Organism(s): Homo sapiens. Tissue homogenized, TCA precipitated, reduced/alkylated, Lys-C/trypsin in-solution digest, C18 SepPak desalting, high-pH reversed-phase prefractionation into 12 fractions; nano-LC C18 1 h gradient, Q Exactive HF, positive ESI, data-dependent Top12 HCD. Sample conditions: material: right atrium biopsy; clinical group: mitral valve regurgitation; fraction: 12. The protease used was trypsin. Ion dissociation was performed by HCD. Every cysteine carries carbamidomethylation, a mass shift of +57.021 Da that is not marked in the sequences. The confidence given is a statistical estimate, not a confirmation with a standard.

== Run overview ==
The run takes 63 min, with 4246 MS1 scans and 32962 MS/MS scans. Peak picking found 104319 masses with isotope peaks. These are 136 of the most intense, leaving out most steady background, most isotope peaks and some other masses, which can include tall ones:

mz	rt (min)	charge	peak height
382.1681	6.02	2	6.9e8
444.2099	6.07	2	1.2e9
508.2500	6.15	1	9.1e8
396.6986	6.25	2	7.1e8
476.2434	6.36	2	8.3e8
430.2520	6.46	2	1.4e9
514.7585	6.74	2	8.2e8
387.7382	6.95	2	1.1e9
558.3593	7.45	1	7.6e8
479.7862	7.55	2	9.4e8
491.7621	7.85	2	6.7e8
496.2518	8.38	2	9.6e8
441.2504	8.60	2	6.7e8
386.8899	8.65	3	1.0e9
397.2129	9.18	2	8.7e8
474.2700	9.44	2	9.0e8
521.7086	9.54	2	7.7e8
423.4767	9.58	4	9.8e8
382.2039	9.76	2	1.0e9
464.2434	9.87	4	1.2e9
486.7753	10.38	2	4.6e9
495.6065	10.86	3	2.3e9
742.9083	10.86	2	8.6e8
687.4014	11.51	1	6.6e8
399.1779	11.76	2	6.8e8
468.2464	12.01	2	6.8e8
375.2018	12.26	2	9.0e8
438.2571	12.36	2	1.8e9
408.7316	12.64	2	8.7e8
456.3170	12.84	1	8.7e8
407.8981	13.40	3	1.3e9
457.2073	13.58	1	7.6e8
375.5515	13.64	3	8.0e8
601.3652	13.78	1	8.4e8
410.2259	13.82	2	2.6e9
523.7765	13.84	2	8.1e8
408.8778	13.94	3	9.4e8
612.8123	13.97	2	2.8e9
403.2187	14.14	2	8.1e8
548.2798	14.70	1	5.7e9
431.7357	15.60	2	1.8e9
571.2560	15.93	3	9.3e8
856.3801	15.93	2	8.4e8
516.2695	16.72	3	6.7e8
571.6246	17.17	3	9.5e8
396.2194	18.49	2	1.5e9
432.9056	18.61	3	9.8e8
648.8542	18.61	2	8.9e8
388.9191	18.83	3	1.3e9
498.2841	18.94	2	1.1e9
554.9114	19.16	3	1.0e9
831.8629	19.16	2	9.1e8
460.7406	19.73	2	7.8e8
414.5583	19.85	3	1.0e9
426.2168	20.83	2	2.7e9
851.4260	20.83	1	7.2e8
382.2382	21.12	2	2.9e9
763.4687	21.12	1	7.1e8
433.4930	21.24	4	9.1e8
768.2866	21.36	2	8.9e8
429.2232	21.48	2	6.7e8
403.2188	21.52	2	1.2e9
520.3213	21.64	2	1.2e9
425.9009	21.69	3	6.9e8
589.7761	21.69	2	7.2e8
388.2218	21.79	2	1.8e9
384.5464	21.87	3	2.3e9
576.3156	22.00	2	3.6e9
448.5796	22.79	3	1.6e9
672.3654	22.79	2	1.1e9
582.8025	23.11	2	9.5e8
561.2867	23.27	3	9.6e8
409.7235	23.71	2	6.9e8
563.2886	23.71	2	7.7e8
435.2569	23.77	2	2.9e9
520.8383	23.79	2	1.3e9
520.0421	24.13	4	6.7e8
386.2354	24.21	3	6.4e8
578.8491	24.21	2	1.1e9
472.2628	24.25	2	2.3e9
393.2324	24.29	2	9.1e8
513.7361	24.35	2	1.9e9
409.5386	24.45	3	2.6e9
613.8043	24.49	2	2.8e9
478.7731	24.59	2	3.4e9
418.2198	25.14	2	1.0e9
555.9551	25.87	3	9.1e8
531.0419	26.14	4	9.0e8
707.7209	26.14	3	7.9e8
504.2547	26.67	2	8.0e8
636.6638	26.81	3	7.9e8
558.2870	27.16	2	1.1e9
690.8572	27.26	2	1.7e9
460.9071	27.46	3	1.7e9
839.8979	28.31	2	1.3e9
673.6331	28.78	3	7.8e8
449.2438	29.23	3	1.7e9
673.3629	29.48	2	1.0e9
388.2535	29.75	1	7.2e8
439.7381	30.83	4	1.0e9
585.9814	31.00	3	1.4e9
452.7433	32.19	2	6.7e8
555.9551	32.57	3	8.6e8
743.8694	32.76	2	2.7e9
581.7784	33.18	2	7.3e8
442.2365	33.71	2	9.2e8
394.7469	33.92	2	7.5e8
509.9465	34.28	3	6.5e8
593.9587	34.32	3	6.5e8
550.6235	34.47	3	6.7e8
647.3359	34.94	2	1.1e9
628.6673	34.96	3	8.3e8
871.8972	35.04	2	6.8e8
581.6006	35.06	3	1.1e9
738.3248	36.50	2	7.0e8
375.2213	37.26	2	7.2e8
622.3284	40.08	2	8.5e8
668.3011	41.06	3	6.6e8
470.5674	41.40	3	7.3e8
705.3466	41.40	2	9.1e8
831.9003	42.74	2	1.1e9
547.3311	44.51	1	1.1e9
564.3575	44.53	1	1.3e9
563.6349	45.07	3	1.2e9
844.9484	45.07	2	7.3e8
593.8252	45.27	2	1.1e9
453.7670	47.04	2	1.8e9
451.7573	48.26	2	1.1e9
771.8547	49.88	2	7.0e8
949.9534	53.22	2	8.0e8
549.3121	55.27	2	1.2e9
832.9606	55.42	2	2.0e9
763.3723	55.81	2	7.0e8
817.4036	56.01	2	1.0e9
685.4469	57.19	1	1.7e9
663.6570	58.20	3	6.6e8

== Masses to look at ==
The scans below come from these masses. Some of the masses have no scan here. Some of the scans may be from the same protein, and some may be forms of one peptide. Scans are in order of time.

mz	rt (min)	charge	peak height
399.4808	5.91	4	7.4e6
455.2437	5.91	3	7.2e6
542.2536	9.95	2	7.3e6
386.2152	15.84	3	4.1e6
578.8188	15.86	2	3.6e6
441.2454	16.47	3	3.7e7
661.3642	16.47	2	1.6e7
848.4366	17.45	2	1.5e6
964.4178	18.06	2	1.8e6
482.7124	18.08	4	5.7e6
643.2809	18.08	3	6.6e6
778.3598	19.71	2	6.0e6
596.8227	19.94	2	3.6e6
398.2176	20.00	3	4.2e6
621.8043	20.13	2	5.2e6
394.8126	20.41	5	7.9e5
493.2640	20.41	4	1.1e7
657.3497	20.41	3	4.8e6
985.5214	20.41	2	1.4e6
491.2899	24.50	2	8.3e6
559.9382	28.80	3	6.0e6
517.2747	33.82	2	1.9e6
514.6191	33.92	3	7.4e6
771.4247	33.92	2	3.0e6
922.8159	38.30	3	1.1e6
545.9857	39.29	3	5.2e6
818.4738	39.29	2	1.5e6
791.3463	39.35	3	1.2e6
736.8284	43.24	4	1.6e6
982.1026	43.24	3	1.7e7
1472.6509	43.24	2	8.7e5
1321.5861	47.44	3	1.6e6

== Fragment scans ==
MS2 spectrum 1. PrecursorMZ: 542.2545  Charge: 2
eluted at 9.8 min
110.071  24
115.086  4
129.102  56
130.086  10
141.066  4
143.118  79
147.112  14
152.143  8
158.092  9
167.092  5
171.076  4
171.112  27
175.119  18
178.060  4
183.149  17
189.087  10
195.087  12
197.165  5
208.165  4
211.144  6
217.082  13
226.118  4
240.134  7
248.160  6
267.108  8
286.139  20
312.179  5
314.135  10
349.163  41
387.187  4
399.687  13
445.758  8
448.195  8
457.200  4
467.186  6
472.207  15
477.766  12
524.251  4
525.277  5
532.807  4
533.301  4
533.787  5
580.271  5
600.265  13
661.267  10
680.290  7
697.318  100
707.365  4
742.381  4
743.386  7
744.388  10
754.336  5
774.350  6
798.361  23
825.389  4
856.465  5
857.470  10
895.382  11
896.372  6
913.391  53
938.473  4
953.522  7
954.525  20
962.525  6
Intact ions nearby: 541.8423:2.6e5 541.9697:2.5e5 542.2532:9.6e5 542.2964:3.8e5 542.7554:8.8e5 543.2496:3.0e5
Interpretation: GIDTPQCHR
Reliability: 0.99
Other contenders: none in contention
Marked peaks: 110.071: Imm-H; 143.118: a2; 158.092: y1-NH3; 171.112: b2; 175.119: y1; 189.087: DT-CO internal; 217.082: DT internal; 226.118: PQ internal; 286.139: b3; 312.179: y2; 314.135: DTP internal; 349.163: y5²⁺; 387.187: b4; 399.687: y6²⁺; 448.195: y7-H2O²⁺; 457.200: y7²⁺; 472.207: y3; 600.265: y4; 680.290: y5-NH3; 697.318: y5; 798.361: y6; 895.382: y7-H2O; 896.372: y7-NH3; 913.391: y7

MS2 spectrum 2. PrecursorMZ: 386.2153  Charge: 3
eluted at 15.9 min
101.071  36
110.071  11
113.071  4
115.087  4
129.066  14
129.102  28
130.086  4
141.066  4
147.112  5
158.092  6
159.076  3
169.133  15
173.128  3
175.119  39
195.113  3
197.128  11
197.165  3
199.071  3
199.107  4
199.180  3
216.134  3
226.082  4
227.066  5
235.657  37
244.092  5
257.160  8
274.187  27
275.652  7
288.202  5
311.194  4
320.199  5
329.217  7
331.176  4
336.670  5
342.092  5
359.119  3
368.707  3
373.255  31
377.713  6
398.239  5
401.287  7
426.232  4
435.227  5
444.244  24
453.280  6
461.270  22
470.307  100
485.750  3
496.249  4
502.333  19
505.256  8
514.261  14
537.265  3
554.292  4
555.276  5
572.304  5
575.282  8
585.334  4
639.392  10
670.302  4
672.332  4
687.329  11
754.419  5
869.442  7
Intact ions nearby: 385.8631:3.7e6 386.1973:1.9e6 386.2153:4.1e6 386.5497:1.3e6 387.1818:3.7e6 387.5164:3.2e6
Interpretation: KSLDQDPVVR
Reliability: 0.99
Other contenders: none in contention
Marked peaks: 101.071: Imm-Q; 158.092: y1-NH3; 169.133: PV-CO internal; 175.119: y1; 197.128: PV internal; 199.107: b2-NH3; 216.134: b2; 235.657: y4²⁺; 244.092: DQ internal; 257.160: y2-NH3; 274.187: y2; 329.217: b3; 359.119: DQD internal; 373.255: y3; 426.232: b4-H2O; 444.244: b4; 453.280: y4-NH3; 470.307: y4; 554.292: b5-H2O; 555.276: b5-NH3; 572.304: b5; 585.334: y5; 670.302: b6-NH3; 687.329: b6
Apparently also in the isolation window: GAGTDDHTLIR/3 at m/z 385.86, with 129.066: b2; 288.202: y2; 401.287: y3; 502.333: y4; 639.392: y5; 754.419: y6; 869.442: y7

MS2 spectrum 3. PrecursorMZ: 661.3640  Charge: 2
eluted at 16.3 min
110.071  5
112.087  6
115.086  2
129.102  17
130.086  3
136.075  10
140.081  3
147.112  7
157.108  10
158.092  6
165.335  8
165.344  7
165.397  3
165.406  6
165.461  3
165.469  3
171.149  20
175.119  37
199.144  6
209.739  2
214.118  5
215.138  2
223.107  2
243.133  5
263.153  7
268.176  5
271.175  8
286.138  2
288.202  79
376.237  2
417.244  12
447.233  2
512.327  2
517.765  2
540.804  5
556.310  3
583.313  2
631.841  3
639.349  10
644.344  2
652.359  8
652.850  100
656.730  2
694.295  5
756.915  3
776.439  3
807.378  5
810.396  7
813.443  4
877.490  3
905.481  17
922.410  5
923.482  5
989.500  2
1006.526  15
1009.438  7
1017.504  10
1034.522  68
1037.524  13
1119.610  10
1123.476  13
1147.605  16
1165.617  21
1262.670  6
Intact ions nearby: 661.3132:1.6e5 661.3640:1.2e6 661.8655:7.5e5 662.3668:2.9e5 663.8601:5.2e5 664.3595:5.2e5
Interpretation: RKNITYEELR
Reliability: 0.99
Other contenders: none in contention
Marked peaks: 112.087: Imm-R-NH3; 136.075: Imm-Y; 157.108: y1-H2O; 158.092: y1-NH3; 175.119: y1; 215.138: IT internal; 243.133: EL internal; 268.176: b2-NH3; 271.175: y2-NH3; 288.202: y2; 417.244: y3; 512.327: b4; 517.765: b8²⁺; 583.313: y9²⁺; 652.359: p-H2O²⁺; 652.850: p-NH3²⁺; 776.439: b6; 810.396: y6; 877.490: a7; 905.481: b7; 923.482: y7; 1006.526: a8; 1017.504: b8-NH3; 1034.522: b8; 1037.524: y8; 1119.610: a9; 1147.605: b9; 1165.617: y9

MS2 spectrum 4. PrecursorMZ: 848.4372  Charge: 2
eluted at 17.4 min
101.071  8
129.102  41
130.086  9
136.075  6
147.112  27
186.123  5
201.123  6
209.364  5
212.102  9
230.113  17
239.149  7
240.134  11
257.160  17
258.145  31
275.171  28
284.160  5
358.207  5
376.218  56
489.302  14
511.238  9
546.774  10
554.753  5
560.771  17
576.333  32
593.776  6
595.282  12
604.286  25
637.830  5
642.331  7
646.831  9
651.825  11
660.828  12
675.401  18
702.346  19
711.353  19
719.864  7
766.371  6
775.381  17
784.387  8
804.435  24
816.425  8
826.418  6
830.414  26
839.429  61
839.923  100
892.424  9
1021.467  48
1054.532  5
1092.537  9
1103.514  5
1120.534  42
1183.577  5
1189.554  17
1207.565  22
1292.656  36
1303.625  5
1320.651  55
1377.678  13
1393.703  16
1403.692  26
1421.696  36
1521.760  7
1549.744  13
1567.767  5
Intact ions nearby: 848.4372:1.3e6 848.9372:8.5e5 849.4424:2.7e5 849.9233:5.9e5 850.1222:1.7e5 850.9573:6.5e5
Interpretation: NKNRESYEVSLTQK
Reliability: 0.80
Other contenders: KNNRESYEVSLTQK 0.15
The order of two neighbouring residues is in doubt.
Marked peaks for the first candidate: 101.071: Imm-Q; 129.102: y1-H2O; 130.086: y1-NH3; 136.075: Imm-Y; 147.112: y1; 201.123: SL internal; 212.102: TQ-H2O internal; 230.113: TQ internal; 257.160: y2-H2O; 258.145: y2-NH3; 275.171: y2; 358.207: y3-H2O; 376.218: y3; 489.302: y4; 511.238: b8²⁺; 560.771: b9²⁺; 576.333: y5; 595.282: b10-H2O²⁺; 604.286: b10²⁺; 642.331: b5; 651.825: b11-H2O²⁺; 660.828: b11²⁺; 675.401: y6; 702.346: b12-H2O²⁺; 711.353: b12²⁺; 766.371: b13-H2O²⁺; 775.381: b13²⁺; 839.429: p-H2O²⁺; 839.923: p-NH3²⁺; 892.424: b7; 1021.467: b8; 1054.532: y9; 1092.537: a9; 1103.514: b9-NH3; 1120.534: b9; 1183.577: y10; 1189.554: b10-H2O; 1207.565: b10; 1292.656: a11; 1303.625: b11-NH3; 1320.651: b11; 1393.703: a12; 1403.692: b12-H2O; 1421.696: b12; 1521.760: a13; 1549.744: b13

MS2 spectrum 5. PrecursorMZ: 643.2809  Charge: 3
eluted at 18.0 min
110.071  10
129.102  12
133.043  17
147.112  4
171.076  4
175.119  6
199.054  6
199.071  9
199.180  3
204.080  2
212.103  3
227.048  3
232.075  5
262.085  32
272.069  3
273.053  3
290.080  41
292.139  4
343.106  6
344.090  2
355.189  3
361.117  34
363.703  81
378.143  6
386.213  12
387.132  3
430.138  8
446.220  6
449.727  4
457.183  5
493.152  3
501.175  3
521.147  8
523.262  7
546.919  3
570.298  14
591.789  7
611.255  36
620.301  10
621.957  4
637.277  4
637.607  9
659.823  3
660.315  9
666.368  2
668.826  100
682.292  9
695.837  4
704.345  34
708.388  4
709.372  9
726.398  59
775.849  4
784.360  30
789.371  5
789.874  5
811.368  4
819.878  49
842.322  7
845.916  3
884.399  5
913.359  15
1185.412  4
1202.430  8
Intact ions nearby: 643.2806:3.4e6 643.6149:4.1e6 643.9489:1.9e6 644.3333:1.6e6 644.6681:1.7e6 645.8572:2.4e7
Interpretation: CEACAPGHFGDPSRPGGR
Reliability: 0.99
Other contenders: none in contention
Marked peaks: 110.071: Imm-H; 133.043: a1; 175.119: y1; 204.080: AC-CO internal; 212.103: PGG internal; 232.075: AC internal; 262.085: a2; 272.069: b2-H2O; 290.080: b2; 292.139: PGH internal; 343.106: b3-H2O; 355.189: y7-NH3²⁺; 361.117: b3; 363.703: y7²⁺; 386.213: y4; 449.727: y9²⁺; 457.183: HFGD internal; 493.152: a4; 521.147: b4; 523.262: y10²⁺; 546.919: y16³⁺; 591.789: y11²⁺; 611.255: PGHFGD internal; 620.301: y12²⁺; 637.277: p-H2O³⁺; 637.607: p-NH3³⁺; 659.823: y13-H2O²⁺; 660.315: y13-NH3²⁺; 668.826: y13²⁺; 695.837: y14-NH3²⁺; 704.345: y14²⁺; 708.388: y7-H2O; 709.372: y7-NH3; 726.398: y7; 775.849: y15-NH3²⁺; 784.360: y15²⁺; 811.368: y16-NH3²⁺; 819.878: y16²⁺; 884.399: y17²⁺; 1202.430: b11

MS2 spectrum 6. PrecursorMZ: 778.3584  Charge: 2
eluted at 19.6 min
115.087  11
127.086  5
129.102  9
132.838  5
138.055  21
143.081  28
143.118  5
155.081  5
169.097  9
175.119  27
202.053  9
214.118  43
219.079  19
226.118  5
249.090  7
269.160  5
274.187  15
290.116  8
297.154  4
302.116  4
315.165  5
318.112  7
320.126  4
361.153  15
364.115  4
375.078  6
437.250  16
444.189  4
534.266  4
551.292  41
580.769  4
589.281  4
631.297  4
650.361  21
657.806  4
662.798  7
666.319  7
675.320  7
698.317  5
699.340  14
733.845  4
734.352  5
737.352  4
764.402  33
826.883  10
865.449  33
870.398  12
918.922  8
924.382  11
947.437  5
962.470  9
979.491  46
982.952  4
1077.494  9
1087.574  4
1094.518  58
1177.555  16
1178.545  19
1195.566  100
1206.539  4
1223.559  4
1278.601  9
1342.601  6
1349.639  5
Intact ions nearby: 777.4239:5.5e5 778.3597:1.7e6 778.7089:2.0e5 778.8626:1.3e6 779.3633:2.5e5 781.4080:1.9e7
Interpretation: AAAM[+15.9949]TDNTNVNYVR
Reliability: 0.99
Other contenders: none in contention
Marked peaks: 115.087: a2; 143.081: b2; 175.119: y1; 214.118: b3; 219.079: AM[+15.9949] internal; 249.090: M[+15.9949]T internal; 274.187: y2; 290.116: AAM[+15.9949] internal; 297.154: b4-CH4SO; 302.116: AM[+15.9949]T-H2O internal; 315.165: TNV internal; 320.126: AM[+15.9949]T internal; 361.153: b4; 364.115: M[+15.9949]TD internal; 437.250: y3; 444.189: b5-H2O; 534.266: y4-NH3; 551.292: y4; 589.281: y10-H2O²⁺; 650.361: y5; 662.798: y11-H2O²⁺; 698.317: y12-H2O²⁺; 764.402: y6; 865.449: y7; 962.470: y8-NH3; 979.491: y8; 1077.494: y9-NH3; 1094.518: y9; 1177.555: y10-H2O; 1178.545: y10-NH3; 1195.566: y10; 1278.601: y11-CH4SO; 1342.601: y11; 1349.639: y12-CH4SO

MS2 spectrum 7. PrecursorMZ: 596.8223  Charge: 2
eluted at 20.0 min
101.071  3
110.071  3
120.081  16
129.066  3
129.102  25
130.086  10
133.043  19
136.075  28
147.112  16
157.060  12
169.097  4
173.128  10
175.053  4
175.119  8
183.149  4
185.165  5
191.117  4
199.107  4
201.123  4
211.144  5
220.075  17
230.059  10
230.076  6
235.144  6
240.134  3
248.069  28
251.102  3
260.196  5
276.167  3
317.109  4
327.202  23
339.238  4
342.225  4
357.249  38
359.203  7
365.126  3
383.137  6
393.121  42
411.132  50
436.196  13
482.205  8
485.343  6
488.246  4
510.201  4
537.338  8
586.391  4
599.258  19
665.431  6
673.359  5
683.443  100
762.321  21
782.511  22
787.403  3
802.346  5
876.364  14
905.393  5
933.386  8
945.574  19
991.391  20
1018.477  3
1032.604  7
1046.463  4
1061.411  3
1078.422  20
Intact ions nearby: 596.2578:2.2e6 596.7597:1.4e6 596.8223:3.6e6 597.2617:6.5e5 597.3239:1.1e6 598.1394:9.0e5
Interpretation: CSYVPTKPIK
Reliability: 0.99
Other contenders: none in contention
Marked peaks: 129.102: y1-H2O; 130.086: y1-NH3; 133.043: a1; 136.075: Imm-Y; 147.112: y1; 183.149: PI-CO internal; 199.107: PT internal; 211.144: PI internal; 220.075: a2; 230.059: b2-H2O; 248.069: b2; 251.102: SY internal; 260.196: y2; 327.202: PTK internal; 339.238: y3-H2O; 342.225: y6²⁺; 357.249: y3; 383.137: a3; 393.121: b3-H2O; 411.132: b3; 482.205: a4; 485.343: y4; 510.201: b4; 537.338: PTKPI internal; 586.391: y5; 665.431: y6-H2O; 683.443: y6; 782.511: y7; 945.574: y8; 1032.604: y9

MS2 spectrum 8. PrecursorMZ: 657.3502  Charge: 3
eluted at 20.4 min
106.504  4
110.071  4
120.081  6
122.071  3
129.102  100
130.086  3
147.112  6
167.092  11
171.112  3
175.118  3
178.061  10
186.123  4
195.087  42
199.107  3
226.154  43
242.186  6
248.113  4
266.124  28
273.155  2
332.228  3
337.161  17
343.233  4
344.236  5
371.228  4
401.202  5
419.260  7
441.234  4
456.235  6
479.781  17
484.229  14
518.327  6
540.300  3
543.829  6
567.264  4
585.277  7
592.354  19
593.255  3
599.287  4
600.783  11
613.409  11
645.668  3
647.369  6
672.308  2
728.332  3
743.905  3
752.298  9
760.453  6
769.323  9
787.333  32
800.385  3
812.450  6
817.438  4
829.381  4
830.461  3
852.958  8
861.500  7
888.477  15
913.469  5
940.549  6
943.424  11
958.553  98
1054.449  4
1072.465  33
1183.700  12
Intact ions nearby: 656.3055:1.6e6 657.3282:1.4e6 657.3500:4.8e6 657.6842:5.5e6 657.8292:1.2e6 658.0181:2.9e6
Interpretation: GHAAFTSDPKPTIEVSGKK
Reliability: 0.99
Other contenders: none in contention
Marked peaks: 110.071: Imm-H; 120.081: Imm-F; 129.102: y1-H2O; 130.086: y1-NH3; 147.112: y1; 167.092: a2; 171.112: PT-CO internal; 186.123: GK internal; 195.087: b2; 199.107: PT internal; 226.154: PK internal; 248.113: b3-H2O; 266.124: b3; 273.155: SGK internal; 332.228: y3; 337.161: b4; 419.260: y4; 441.234: PTIE internal; 456.235: a5; 479.781: y9²⁺; 484.229: b5; 518.327: y5; 540.300: PTIEV internal; 543.829: y10²⁺; 567.264: b6-H2O; 585.277: b6; 592.354: y11²⁺; 647.369: y6; 672.308: b7; 743.905: y14²⁺; 760.453: y7; 769.323: b8-H2O; 787.333: b8; 817.438: y15²⁺; 852.958: y16²⁺; 861.500: y8; 888.477: y17²⁺; 940.549: y9-H2O; 958.553: y9; 1183.700: y11

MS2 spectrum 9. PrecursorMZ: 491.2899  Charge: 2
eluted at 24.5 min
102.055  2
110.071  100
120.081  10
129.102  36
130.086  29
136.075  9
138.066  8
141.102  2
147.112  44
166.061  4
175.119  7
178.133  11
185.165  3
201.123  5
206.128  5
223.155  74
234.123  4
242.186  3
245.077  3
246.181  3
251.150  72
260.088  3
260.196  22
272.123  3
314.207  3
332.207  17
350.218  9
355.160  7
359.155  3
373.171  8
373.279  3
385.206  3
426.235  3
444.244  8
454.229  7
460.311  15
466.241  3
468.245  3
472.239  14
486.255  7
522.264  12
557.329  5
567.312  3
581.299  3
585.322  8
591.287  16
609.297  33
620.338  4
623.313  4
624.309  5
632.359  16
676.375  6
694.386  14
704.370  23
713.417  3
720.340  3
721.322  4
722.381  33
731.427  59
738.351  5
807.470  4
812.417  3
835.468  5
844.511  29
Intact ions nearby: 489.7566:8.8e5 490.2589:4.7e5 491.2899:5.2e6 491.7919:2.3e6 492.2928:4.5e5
Interpretation: HLVGDSLIK
Reliability: 0.99
Other contenders: none in contention
Marked peaks: 110.071: Imm-H; 129.102: y1-H2O; 130.086: y1-NH3; 147.112: y1; 201.123: SL internal; 223.155: a2; 242.186: y2-H2O; 251.150: b2; 260.088: GDS internal; 260.196: y2; 272.123: VGD internal; 314.207: SLI internal; 332.207: b3-H2O; 350.218: b3; 359.155: VGDS internal; 373.171: GDSL internal; 373.279: y3; 385.206: LVGD internal; 460.311: y4; 522.264: b5; 557.329: y5-H2O; 581.299: a6; 591.287: b6-H2O; 609.297: b6; 632.359: y6; 694.386: a7; 704.370: b7-H2O; 713.417: y7-H2O; 722.381: b7; 731.427: y7; 807.470: a8; 835.468: b8; 844.511: y8

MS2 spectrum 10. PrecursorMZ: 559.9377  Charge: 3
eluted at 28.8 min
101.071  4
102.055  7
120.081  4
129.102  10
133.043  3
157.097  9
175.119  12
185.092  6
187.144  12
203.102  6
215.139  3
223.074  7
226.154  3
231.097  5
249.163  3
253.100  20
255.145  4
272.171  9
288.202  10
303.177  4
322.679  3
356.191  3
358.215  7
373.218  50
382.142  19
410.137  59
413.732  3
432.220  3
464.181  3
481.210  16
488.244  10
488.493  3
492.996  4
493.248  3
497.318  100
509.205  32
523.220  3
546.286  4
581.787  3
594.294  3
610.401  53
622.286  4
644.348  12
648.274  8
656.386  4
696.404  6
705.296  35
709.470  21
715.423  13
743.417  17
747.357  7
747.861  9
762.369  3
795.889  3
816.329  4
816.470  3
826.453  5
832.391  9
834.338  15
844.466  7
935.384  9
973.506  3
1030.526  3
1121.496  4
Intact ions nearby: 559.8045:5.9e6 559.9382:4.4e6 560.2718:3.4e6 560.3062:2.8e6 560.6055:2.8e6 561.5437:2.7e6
Interpretation: SPFRVGVTEGCDPTR
Reliability: 0.98
Other contenders: none in contention
Marked peaks: 102.055: Imm-E; 120.081: Imm-F; 133.043: Imm-C(cam); 157.097: a2; 175.119: y1; 185.092: b2; 322.679: b6²⁺; 356.191: y3-NH3; 373.218: y3; 413.732: b8-H2O²⁺; 488.244: y4; 644.348: b6; 648.274: y5; 656.386: PFRVGV internal; 705.296: y6; 715.423: a7; 743.417: b7; 747.357: y13²⁺; 747.861: y13²⁺+i; 795.889: y14²⁺; 816.329: y7-H2O; 816.470: a8; 826.453: b8-H2O; 834.338: y7; 844.466: b8; 935.384: y8; 973.506: b9; 1030.526: b10

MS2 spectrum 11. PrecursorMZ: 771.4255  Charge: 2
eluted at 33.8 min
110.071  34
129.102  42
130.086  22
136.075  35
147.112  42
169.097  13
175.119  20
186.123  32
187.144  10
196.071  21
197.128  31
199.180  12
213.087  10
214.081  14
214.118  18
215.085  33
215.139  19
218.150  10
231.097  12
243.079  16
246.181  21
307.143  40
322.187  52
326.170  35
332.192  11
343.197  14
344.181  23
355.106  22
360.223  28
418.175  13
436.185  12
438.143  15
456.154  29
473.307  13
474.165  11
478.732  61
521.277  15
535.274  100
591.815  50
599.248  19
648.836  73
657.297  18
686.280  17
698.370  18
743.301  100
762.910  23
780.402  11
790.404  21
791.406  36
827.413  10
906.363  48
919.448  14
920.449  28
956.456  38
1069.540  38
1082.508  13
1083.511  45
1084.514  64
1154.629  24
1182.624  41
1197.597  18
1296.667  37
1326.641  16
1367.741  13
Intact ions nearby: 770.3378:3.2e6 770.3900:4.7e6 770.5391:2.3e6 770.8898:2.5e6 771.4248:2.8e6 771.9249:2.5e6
Interpretation: HLREYQELLNVK
Reliability: 0.99
Other contenders: none in contention
Marked peaks: 110.071: Imm-H; 129.102: y1-H2O; 130.086: y1-NH3; 136.075: Imm-Y; 147.112: y1; 246.181: y2; 343.197: y3-NH3; 360.223: y3; 473.307: y4; 478.732: b7²⁺; 535.274: b8²⁺; 591.815: b9²⁺; 648.836: b10²⁺; 698.370: b11²⁺; 762.910: p-NH3²⁺; 827.413: b6; 956.456: b7; 1069.540: b8; 1154.629: a9; 1182.624: b9; 1296.667: b10
Apparently also in the isolation window: ITEIYEGTSEIQR/2 at m/z 769.89, with 175.119: y1; 215.139: b2; 344.181: b3; 790.404: y7; 919.448: y8; 1082.508: y9

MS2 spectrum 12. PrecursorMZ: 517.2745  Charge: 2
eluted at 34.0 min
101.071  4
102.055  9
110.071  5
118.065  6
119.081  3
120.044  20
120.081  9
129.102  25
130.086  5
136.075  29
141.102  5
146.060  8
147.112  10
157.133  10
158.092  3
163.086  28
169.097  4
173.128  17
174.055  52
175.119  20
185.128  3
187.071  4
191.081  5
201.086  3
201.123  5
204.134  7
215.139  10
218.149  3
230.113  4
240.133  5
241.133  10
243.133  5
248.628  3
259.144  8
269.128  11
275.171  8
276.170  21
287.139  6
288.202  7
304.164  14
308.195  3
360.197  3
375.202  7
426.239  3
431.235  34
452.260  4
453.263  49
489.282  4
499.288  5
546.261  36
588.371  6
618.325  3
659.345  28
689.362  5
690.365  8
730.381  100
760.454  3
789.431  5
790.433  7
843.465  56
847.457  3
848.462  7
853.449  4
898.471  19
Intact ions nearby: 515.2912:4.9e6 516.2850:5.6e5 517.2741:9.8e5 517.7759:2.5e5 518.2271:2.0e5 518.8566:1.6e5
Interpretation: W[+3.9949]LAIDANAR
Reliability: 0.90
Other contenders: none in contention
Marked peaks: 157.133: LA-CO internal; 158.092: y1-NH3; 163.086: a1; 175.119: y1; 185.128: LA internal; 187.071: DA internal; 276.170: a2; 304.164: b2; 360.197: y3; 375.202: b3; 431.235: y4; 546.261: y5; 659.345: y6; 730.381: y7; 843.465: y8

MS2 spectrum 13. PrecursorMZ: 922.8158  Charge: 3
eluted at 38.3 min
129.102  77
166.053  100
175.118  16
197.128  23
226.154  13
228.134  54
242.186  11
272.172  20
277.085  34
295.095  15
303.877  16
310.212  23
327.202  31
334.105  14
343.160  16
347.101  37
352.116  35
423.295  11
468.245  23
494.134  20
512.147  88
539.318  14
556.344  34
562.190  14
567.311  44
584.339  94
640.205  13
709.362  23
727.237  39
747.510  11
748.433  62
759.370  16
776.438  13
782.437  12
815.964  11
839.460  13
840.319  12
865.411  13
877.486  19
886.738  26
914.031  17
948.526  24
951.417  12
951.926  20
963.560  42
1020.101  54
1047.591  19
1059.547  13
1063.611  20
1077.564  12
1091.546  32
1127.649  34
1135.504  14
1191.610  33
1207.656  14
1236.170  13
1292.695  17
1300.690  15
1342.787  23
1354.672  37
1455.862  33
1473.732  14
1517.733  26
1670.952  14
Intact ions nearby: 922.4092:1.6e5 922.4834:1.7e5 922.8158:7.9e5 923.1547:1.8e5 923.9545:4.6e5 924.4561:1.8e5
Interpretation: KIENVPTGPNNKPKLPVVISQCGEM[+15.9949] picked at isotope +1
Reliability: 0.99
Other contenders: none in contention
Marked peaks: 166.053: y1; 197.128: VP internal; 226.154: KP internal; 242.186: b2; 277.085: y2-H2O; 295.095: y2; 310.212: LPV internal; 334.105: y3-H2O; 343.160: ENV internal; 347.101: CGE internal; 352.116: y3; 468.245: b4-NH3; 494.134: y4-H2O; 512.147: y4; 556.344: a5; 567.311: b5-NH3; 584.339: b5; 640.205: y5; 727.237: y6; 782.437: b7; 815.964: b15²⁺; 839.460: b8; 840.319: y7; 914.031: b17²⁺; 963.560: b18²⁺; 1020.101: b19²⁺; 1059.547: y20-CH4SO²⁺; 1063.611: b20²⁺; 1091.546: y20²⁺; 1127.649: b21²⁺; 1135.504: y10; 1207.656: b22²⁺; 1236.170: b23²⁺; 1292.695: b12; 1300.690: b24²⁺; 1473.732: y13

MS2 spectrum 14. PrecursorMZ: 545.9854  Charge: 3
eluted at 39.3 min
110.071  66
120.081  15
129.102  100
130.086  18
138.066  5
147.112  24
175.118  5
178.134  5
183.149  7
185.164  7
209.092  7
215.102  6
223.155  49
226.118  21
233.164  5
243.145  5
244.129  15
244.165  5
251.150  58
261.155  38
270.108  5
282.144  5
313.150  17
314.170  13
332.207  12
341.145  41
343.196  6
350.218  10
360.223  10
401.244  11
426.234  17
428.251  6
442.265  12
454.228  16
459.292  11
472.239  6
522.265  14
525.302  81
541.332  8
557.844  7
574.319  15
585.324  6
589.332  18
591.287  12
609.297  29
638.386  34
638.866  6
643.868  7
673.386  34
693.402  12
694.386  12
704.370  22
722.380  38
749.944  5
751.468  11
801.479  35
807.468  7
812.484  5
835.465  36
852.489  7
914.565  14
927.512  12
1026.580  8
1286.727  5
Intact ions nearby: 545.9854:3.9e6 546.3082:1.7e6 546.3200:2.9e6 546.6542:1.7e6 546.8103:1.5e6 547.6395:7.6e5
Relative to scan 9, the neutral mass is about 654.37 Da heavier. The peaks in common include scan 9's b2, b3, b5, b6, b7, b8 and y1. Shifted by that mass: scan 9's y2 to 914.565 (y8 here), y6 to 1286.727 (y12 here).
Interpretation: HLVGDSLIKVDVVNK
Reliability: 0.99
Other contenders: none in contention
Marked peaks: 110.071: Imm-H; 129.102: y1-H2O; 130.086: y1-NH3; 147.112: y1; 215.102: VD internal; 223.155: a2; 243.145: y2-H2O; 244.129: y2-NH3; 251.150: b2; 261.155: y2; 314.170: VDV internal; 332.207: b3-H2O; 343.196: y3-NH3; 350.218: b3; 360.223: y3; 401.244: y7²⁺; 442.265: y4-NH3; 459.292: y4; 522.265: b5; 557.844: y10²⁺; 574.319: y5; 589.332: b11²⁺; 591.287: b6-H2O; 609.297: b6; 638.866: b12²⁺; 643.868: y12²⁺; 673.386: y6; 693.402: y13²⁺; 694.386: a7; 704.370: b7-H2O; 722.380: b7; 749.944: y14²⁺; 801.479: y7; 807.468: a8; 835.465: b8; 914.565: y8; 1286.727: y12

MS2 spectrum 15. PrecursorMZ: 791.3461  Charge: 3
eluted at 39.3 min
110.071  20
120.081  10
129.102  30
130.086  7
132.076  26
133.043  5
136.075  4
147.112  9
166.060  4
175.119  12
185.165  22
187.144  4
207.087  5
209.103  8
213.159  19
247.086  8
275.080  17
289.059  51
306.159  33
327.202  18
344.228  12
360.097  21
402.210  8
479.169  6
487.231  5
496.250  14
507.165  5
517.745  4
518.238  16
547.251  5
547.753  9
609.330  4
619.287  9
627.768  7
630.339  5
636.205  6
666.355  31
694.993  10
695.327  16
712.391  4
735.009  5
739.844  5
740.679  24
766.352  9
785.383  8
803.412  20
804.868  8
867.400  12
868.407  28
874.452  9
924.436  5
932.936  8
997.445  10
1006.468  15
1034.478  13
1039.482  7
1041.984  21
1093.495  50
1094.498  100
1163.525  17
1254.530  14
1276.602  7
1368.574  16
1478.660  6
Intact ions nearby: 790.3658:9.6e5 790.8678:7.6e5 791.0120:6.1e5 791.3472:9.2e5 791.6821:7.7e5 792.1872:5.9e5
Interpretation: unknown
Seems to contain ions of: LVNCPETFTPDMR/2 at m/z 790.37, with 175.119: y1; 213.159: b2; 306.159: y2; 327.202: b3; 487.231: b4; 518.238: y4; 619.287: y5; 766.352: y6; 867.400: y7; 1093.495: y9

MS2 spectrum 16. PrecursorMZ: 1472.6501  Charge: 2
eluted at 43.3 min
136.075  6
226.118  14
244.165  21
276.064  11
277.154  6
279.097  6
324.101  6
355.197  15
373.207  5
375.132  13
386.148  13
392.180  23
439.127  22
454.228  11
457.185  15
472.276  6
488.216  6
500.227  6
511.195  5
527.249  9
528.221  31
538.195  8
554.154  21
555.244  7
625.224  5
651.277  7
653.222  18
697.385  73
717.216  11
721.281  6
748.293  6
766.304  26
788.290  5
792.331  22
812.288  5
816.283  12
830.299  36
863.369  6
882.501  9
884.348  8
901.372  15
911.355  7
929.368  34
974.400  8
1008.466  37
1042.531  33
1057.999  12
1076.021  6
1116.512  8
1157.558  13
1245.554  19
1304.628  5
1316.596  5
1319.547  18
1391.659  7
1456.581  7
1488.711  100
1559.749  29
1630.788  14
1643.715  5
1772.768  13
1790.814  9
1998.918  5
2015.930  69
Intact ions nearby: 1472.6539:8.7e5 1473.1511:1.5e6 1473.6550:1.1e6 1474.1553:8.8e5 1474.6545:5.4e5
Interpretation: LYDYCDVPQCAAPSFDCGKPQVEPK
Reliability: 0.99
Other contenders: none in contention
Marked peaks: 136.075: Imm-Y; 226.118: PQ internal; 244.165: y2; 276.064: CD internal; 277.154: b2; 279.097: YD internal; 324.101: YC internal; 355.197: y3-H2O; 373.207: y3; 375.132: CDV internal; 386.148: PQC internal; 392.180: b3; 439.127: DYC internal; 454.228: PQVE internal; 457.185: PQCA internal; 472.276: y4; 527.249: a4; 528.221: PQCAA internal; 538.195: YCDV internal; 554.154: DYCD internal; 555.244: b4; 697.385: y6; 812.288: b6-H2O; 830.299: b6; 882.501: y8; 901.372: a7; 911.355: b7-H2O; 929.368: b7; 1008.466: y18²⁺; 1042.531: y9; 1057.999: y19²⁺; 1157.558: y10; 1304.628: y11; 1391.659: y12; 1456.581: b12; 1488.711: y13; 1559.749: y14; 1630.788: y15; 1790.814: y16; 2015.930: y18

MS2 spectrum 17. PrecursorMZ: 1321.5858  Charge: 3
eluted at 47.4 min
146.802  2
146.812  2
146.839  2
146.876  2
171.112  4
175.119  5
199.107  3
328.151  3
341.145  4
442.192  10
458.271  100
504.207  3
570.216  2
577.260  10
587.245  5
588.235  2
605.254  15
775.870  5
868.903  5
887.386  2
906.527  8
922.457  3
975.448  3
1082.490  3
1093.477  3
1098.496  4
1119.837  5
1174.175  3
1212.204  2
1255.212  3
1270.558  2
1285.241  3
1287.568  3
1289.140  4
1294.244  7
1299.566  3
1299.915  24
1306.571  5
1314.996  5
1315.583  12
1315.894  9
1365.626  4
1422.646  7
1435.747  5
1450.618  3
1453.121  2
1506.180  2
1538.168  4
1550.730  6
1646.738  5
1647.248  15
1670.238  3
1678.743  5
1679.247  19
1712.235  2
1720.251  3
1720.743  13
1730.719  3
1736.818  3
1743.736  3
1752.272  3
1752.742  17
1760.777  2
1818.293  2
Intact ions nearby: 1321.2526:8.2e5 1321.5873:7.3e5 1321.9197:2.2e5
Interpretation: TPENYPNAGLTM[+15.9949]NYCRN[+0.9840]PDADKGPWCFTTDPSVR picked at isotope +1
Reliability: 0.50
Other contenders: TPENYPNAGLTM[+15.9949]N[+0.9840]YCRNPDADKGPWCFTTDPSVR picked at isotope +1 0.35
Marked peaks for the first candidate: 171.112: a2; 175.119: y1; 199.107: b2; 328.151: b3; 341.145: PEN internal; 442.192: b4; 458.271: y4; 504.207: PENY internal; 577.260: a5; 587.245: b5-H2O; 588.235: b5-NH3; 605.254: b5; 775.870: y13²⁺; 868.903: y15²⁺; 887.386: b8; 922.457: y8; 1082.490: y9; 1255.212: y32³⁺; 1270.558: b22²⁺; 1287.568: b12-H2O; 1299.915: p-CH4SO³⁺; 1315.583: p-NH3³⁺; 1365.626: y11; 1422.646: y12; 1453.121: y24²⁺; 1506.180: y26-CH4SO²⁺; 1538.168: y26²⁺; 1550.730: y13; 1647.248: y29-CH4SO²⁺; 1670.238: y29-H2O²⁺; 1679.247: y29²⁺; 1736.818: y15; 1743.736: b30-H2O²⁺; 1752.272: y30-NH3²⁺; 1752.742: b30²⁺; 1760.777: y30²⁺

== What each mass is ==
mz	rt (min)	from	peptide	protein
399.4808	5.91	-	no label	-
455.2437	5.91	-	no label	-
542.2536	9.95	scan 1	GIDTPQCHR	LAMB2
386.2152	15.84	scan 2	KSLDQDPVVR	HSPH1
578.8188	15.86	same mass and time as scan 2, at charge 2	KSLDQDPVVR	HSPH1
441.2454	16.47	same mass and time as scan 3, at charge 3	RKNITYEELR	OCIAD1
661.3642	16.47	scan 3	RKNITYEELR	OCIAD1
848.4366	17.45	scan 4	NKNRESYEVSLTQK (uncertain)	OCIAD1, if the peptide is right
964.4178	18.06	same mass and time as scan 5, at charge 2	CEACAPGHFGDPSRPGGR	LAMB2
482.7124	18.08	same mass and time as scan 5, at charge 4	CEACAPGHFGDPSRPGGR	LAMB2
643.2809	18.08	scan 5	CEACAPGHFGDPSRPGGR	LAMB2
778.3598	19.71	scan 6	AAAM[+15.9949]TDNTNVNYVR	BCO2
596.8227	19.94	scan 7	CSYVPTKPIK	FLNC
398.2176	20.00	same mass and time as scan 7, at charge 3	CSYVPTKPIK	FLNC
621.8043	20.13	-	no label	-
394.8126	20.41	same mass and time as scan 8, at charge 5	GHAAFTSDPKPTIEVSGKK	GSR
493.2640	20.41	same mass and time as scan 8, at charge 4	GHAAFTSDPKPTIEVSGKK	GSR
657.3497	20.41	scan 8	GHAAFTSDPKPTIEVSGKK	GSR
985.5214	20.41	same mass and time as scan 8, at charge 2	GHAAFTSDPKPTIEVSGKK	GSR
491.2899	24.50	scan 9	HLVGDSLIK	BCO2
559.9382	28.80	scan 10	SPFRVGVTEGCDPTR	FLNC
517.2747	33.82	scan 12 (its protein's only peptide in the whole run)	W[+3.9949]LAIDANAR	KPNB1 (rests on one peptide)
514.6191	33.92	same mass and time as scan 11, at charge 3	HLREYQELLNVK	PRPH
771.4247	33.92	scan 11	HLREYQELLNVK	PRPH
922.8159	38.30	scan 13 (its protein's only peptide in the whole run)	KIENVPTGPNNKPKLPVVISQCGEM[+15.9949] picked at isotope +1	PPIH (rests on one peptide)
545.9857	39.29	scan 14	HLVGDSLIKVDVVNK	BCO2
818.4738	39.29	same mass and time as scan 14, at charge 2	HLVGDSLIKVDVVNK	BCO2
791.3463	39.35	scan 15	no label	-
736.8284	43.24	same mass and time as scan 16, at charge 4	LYDYCDVPQCAAPSFDCGKPQVEPK	PLG
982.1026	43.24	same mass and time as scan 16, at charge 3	LYDYCDVPQCAAPSFDCGKPQVEPK	PLG
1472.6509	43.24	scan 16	LYDYCDVPQCAAPSFDCGKPQVEPK	PLG
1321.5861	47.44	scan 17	TPENYPNAGLTM[+15.9949]NYCRN[+0.9840]PDADKGPWCFTTDPSVR picked at isotope +1 (uncertain)	PLG

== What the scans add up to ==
- Scans 1 and 5: 2 peptides of Laminin subunit beta-2 (LAMB2, P55268). These scans cover residues 965-982 and 1149-1157 of its 1798 residues.
- Scans 6, 9 and 14: 3 peptides of Carotenoid-cleaving dioxygenase, mitochondrial (BCO2, Q9BYV7). These scans cover residues 171-184 and 488-502 of its 579 residues.
- Scans 7 and 10: 2 peptides of Filamin-C (FLNC, Q14315). These scans cover residues 728-737 and 1338-1352 of its 2725 residues.
- Scans 16 and 17: 2 peptides of Plasminogen (PLG, P00747). These scans cover residues 412-445 and 551-575 of its 810 residues.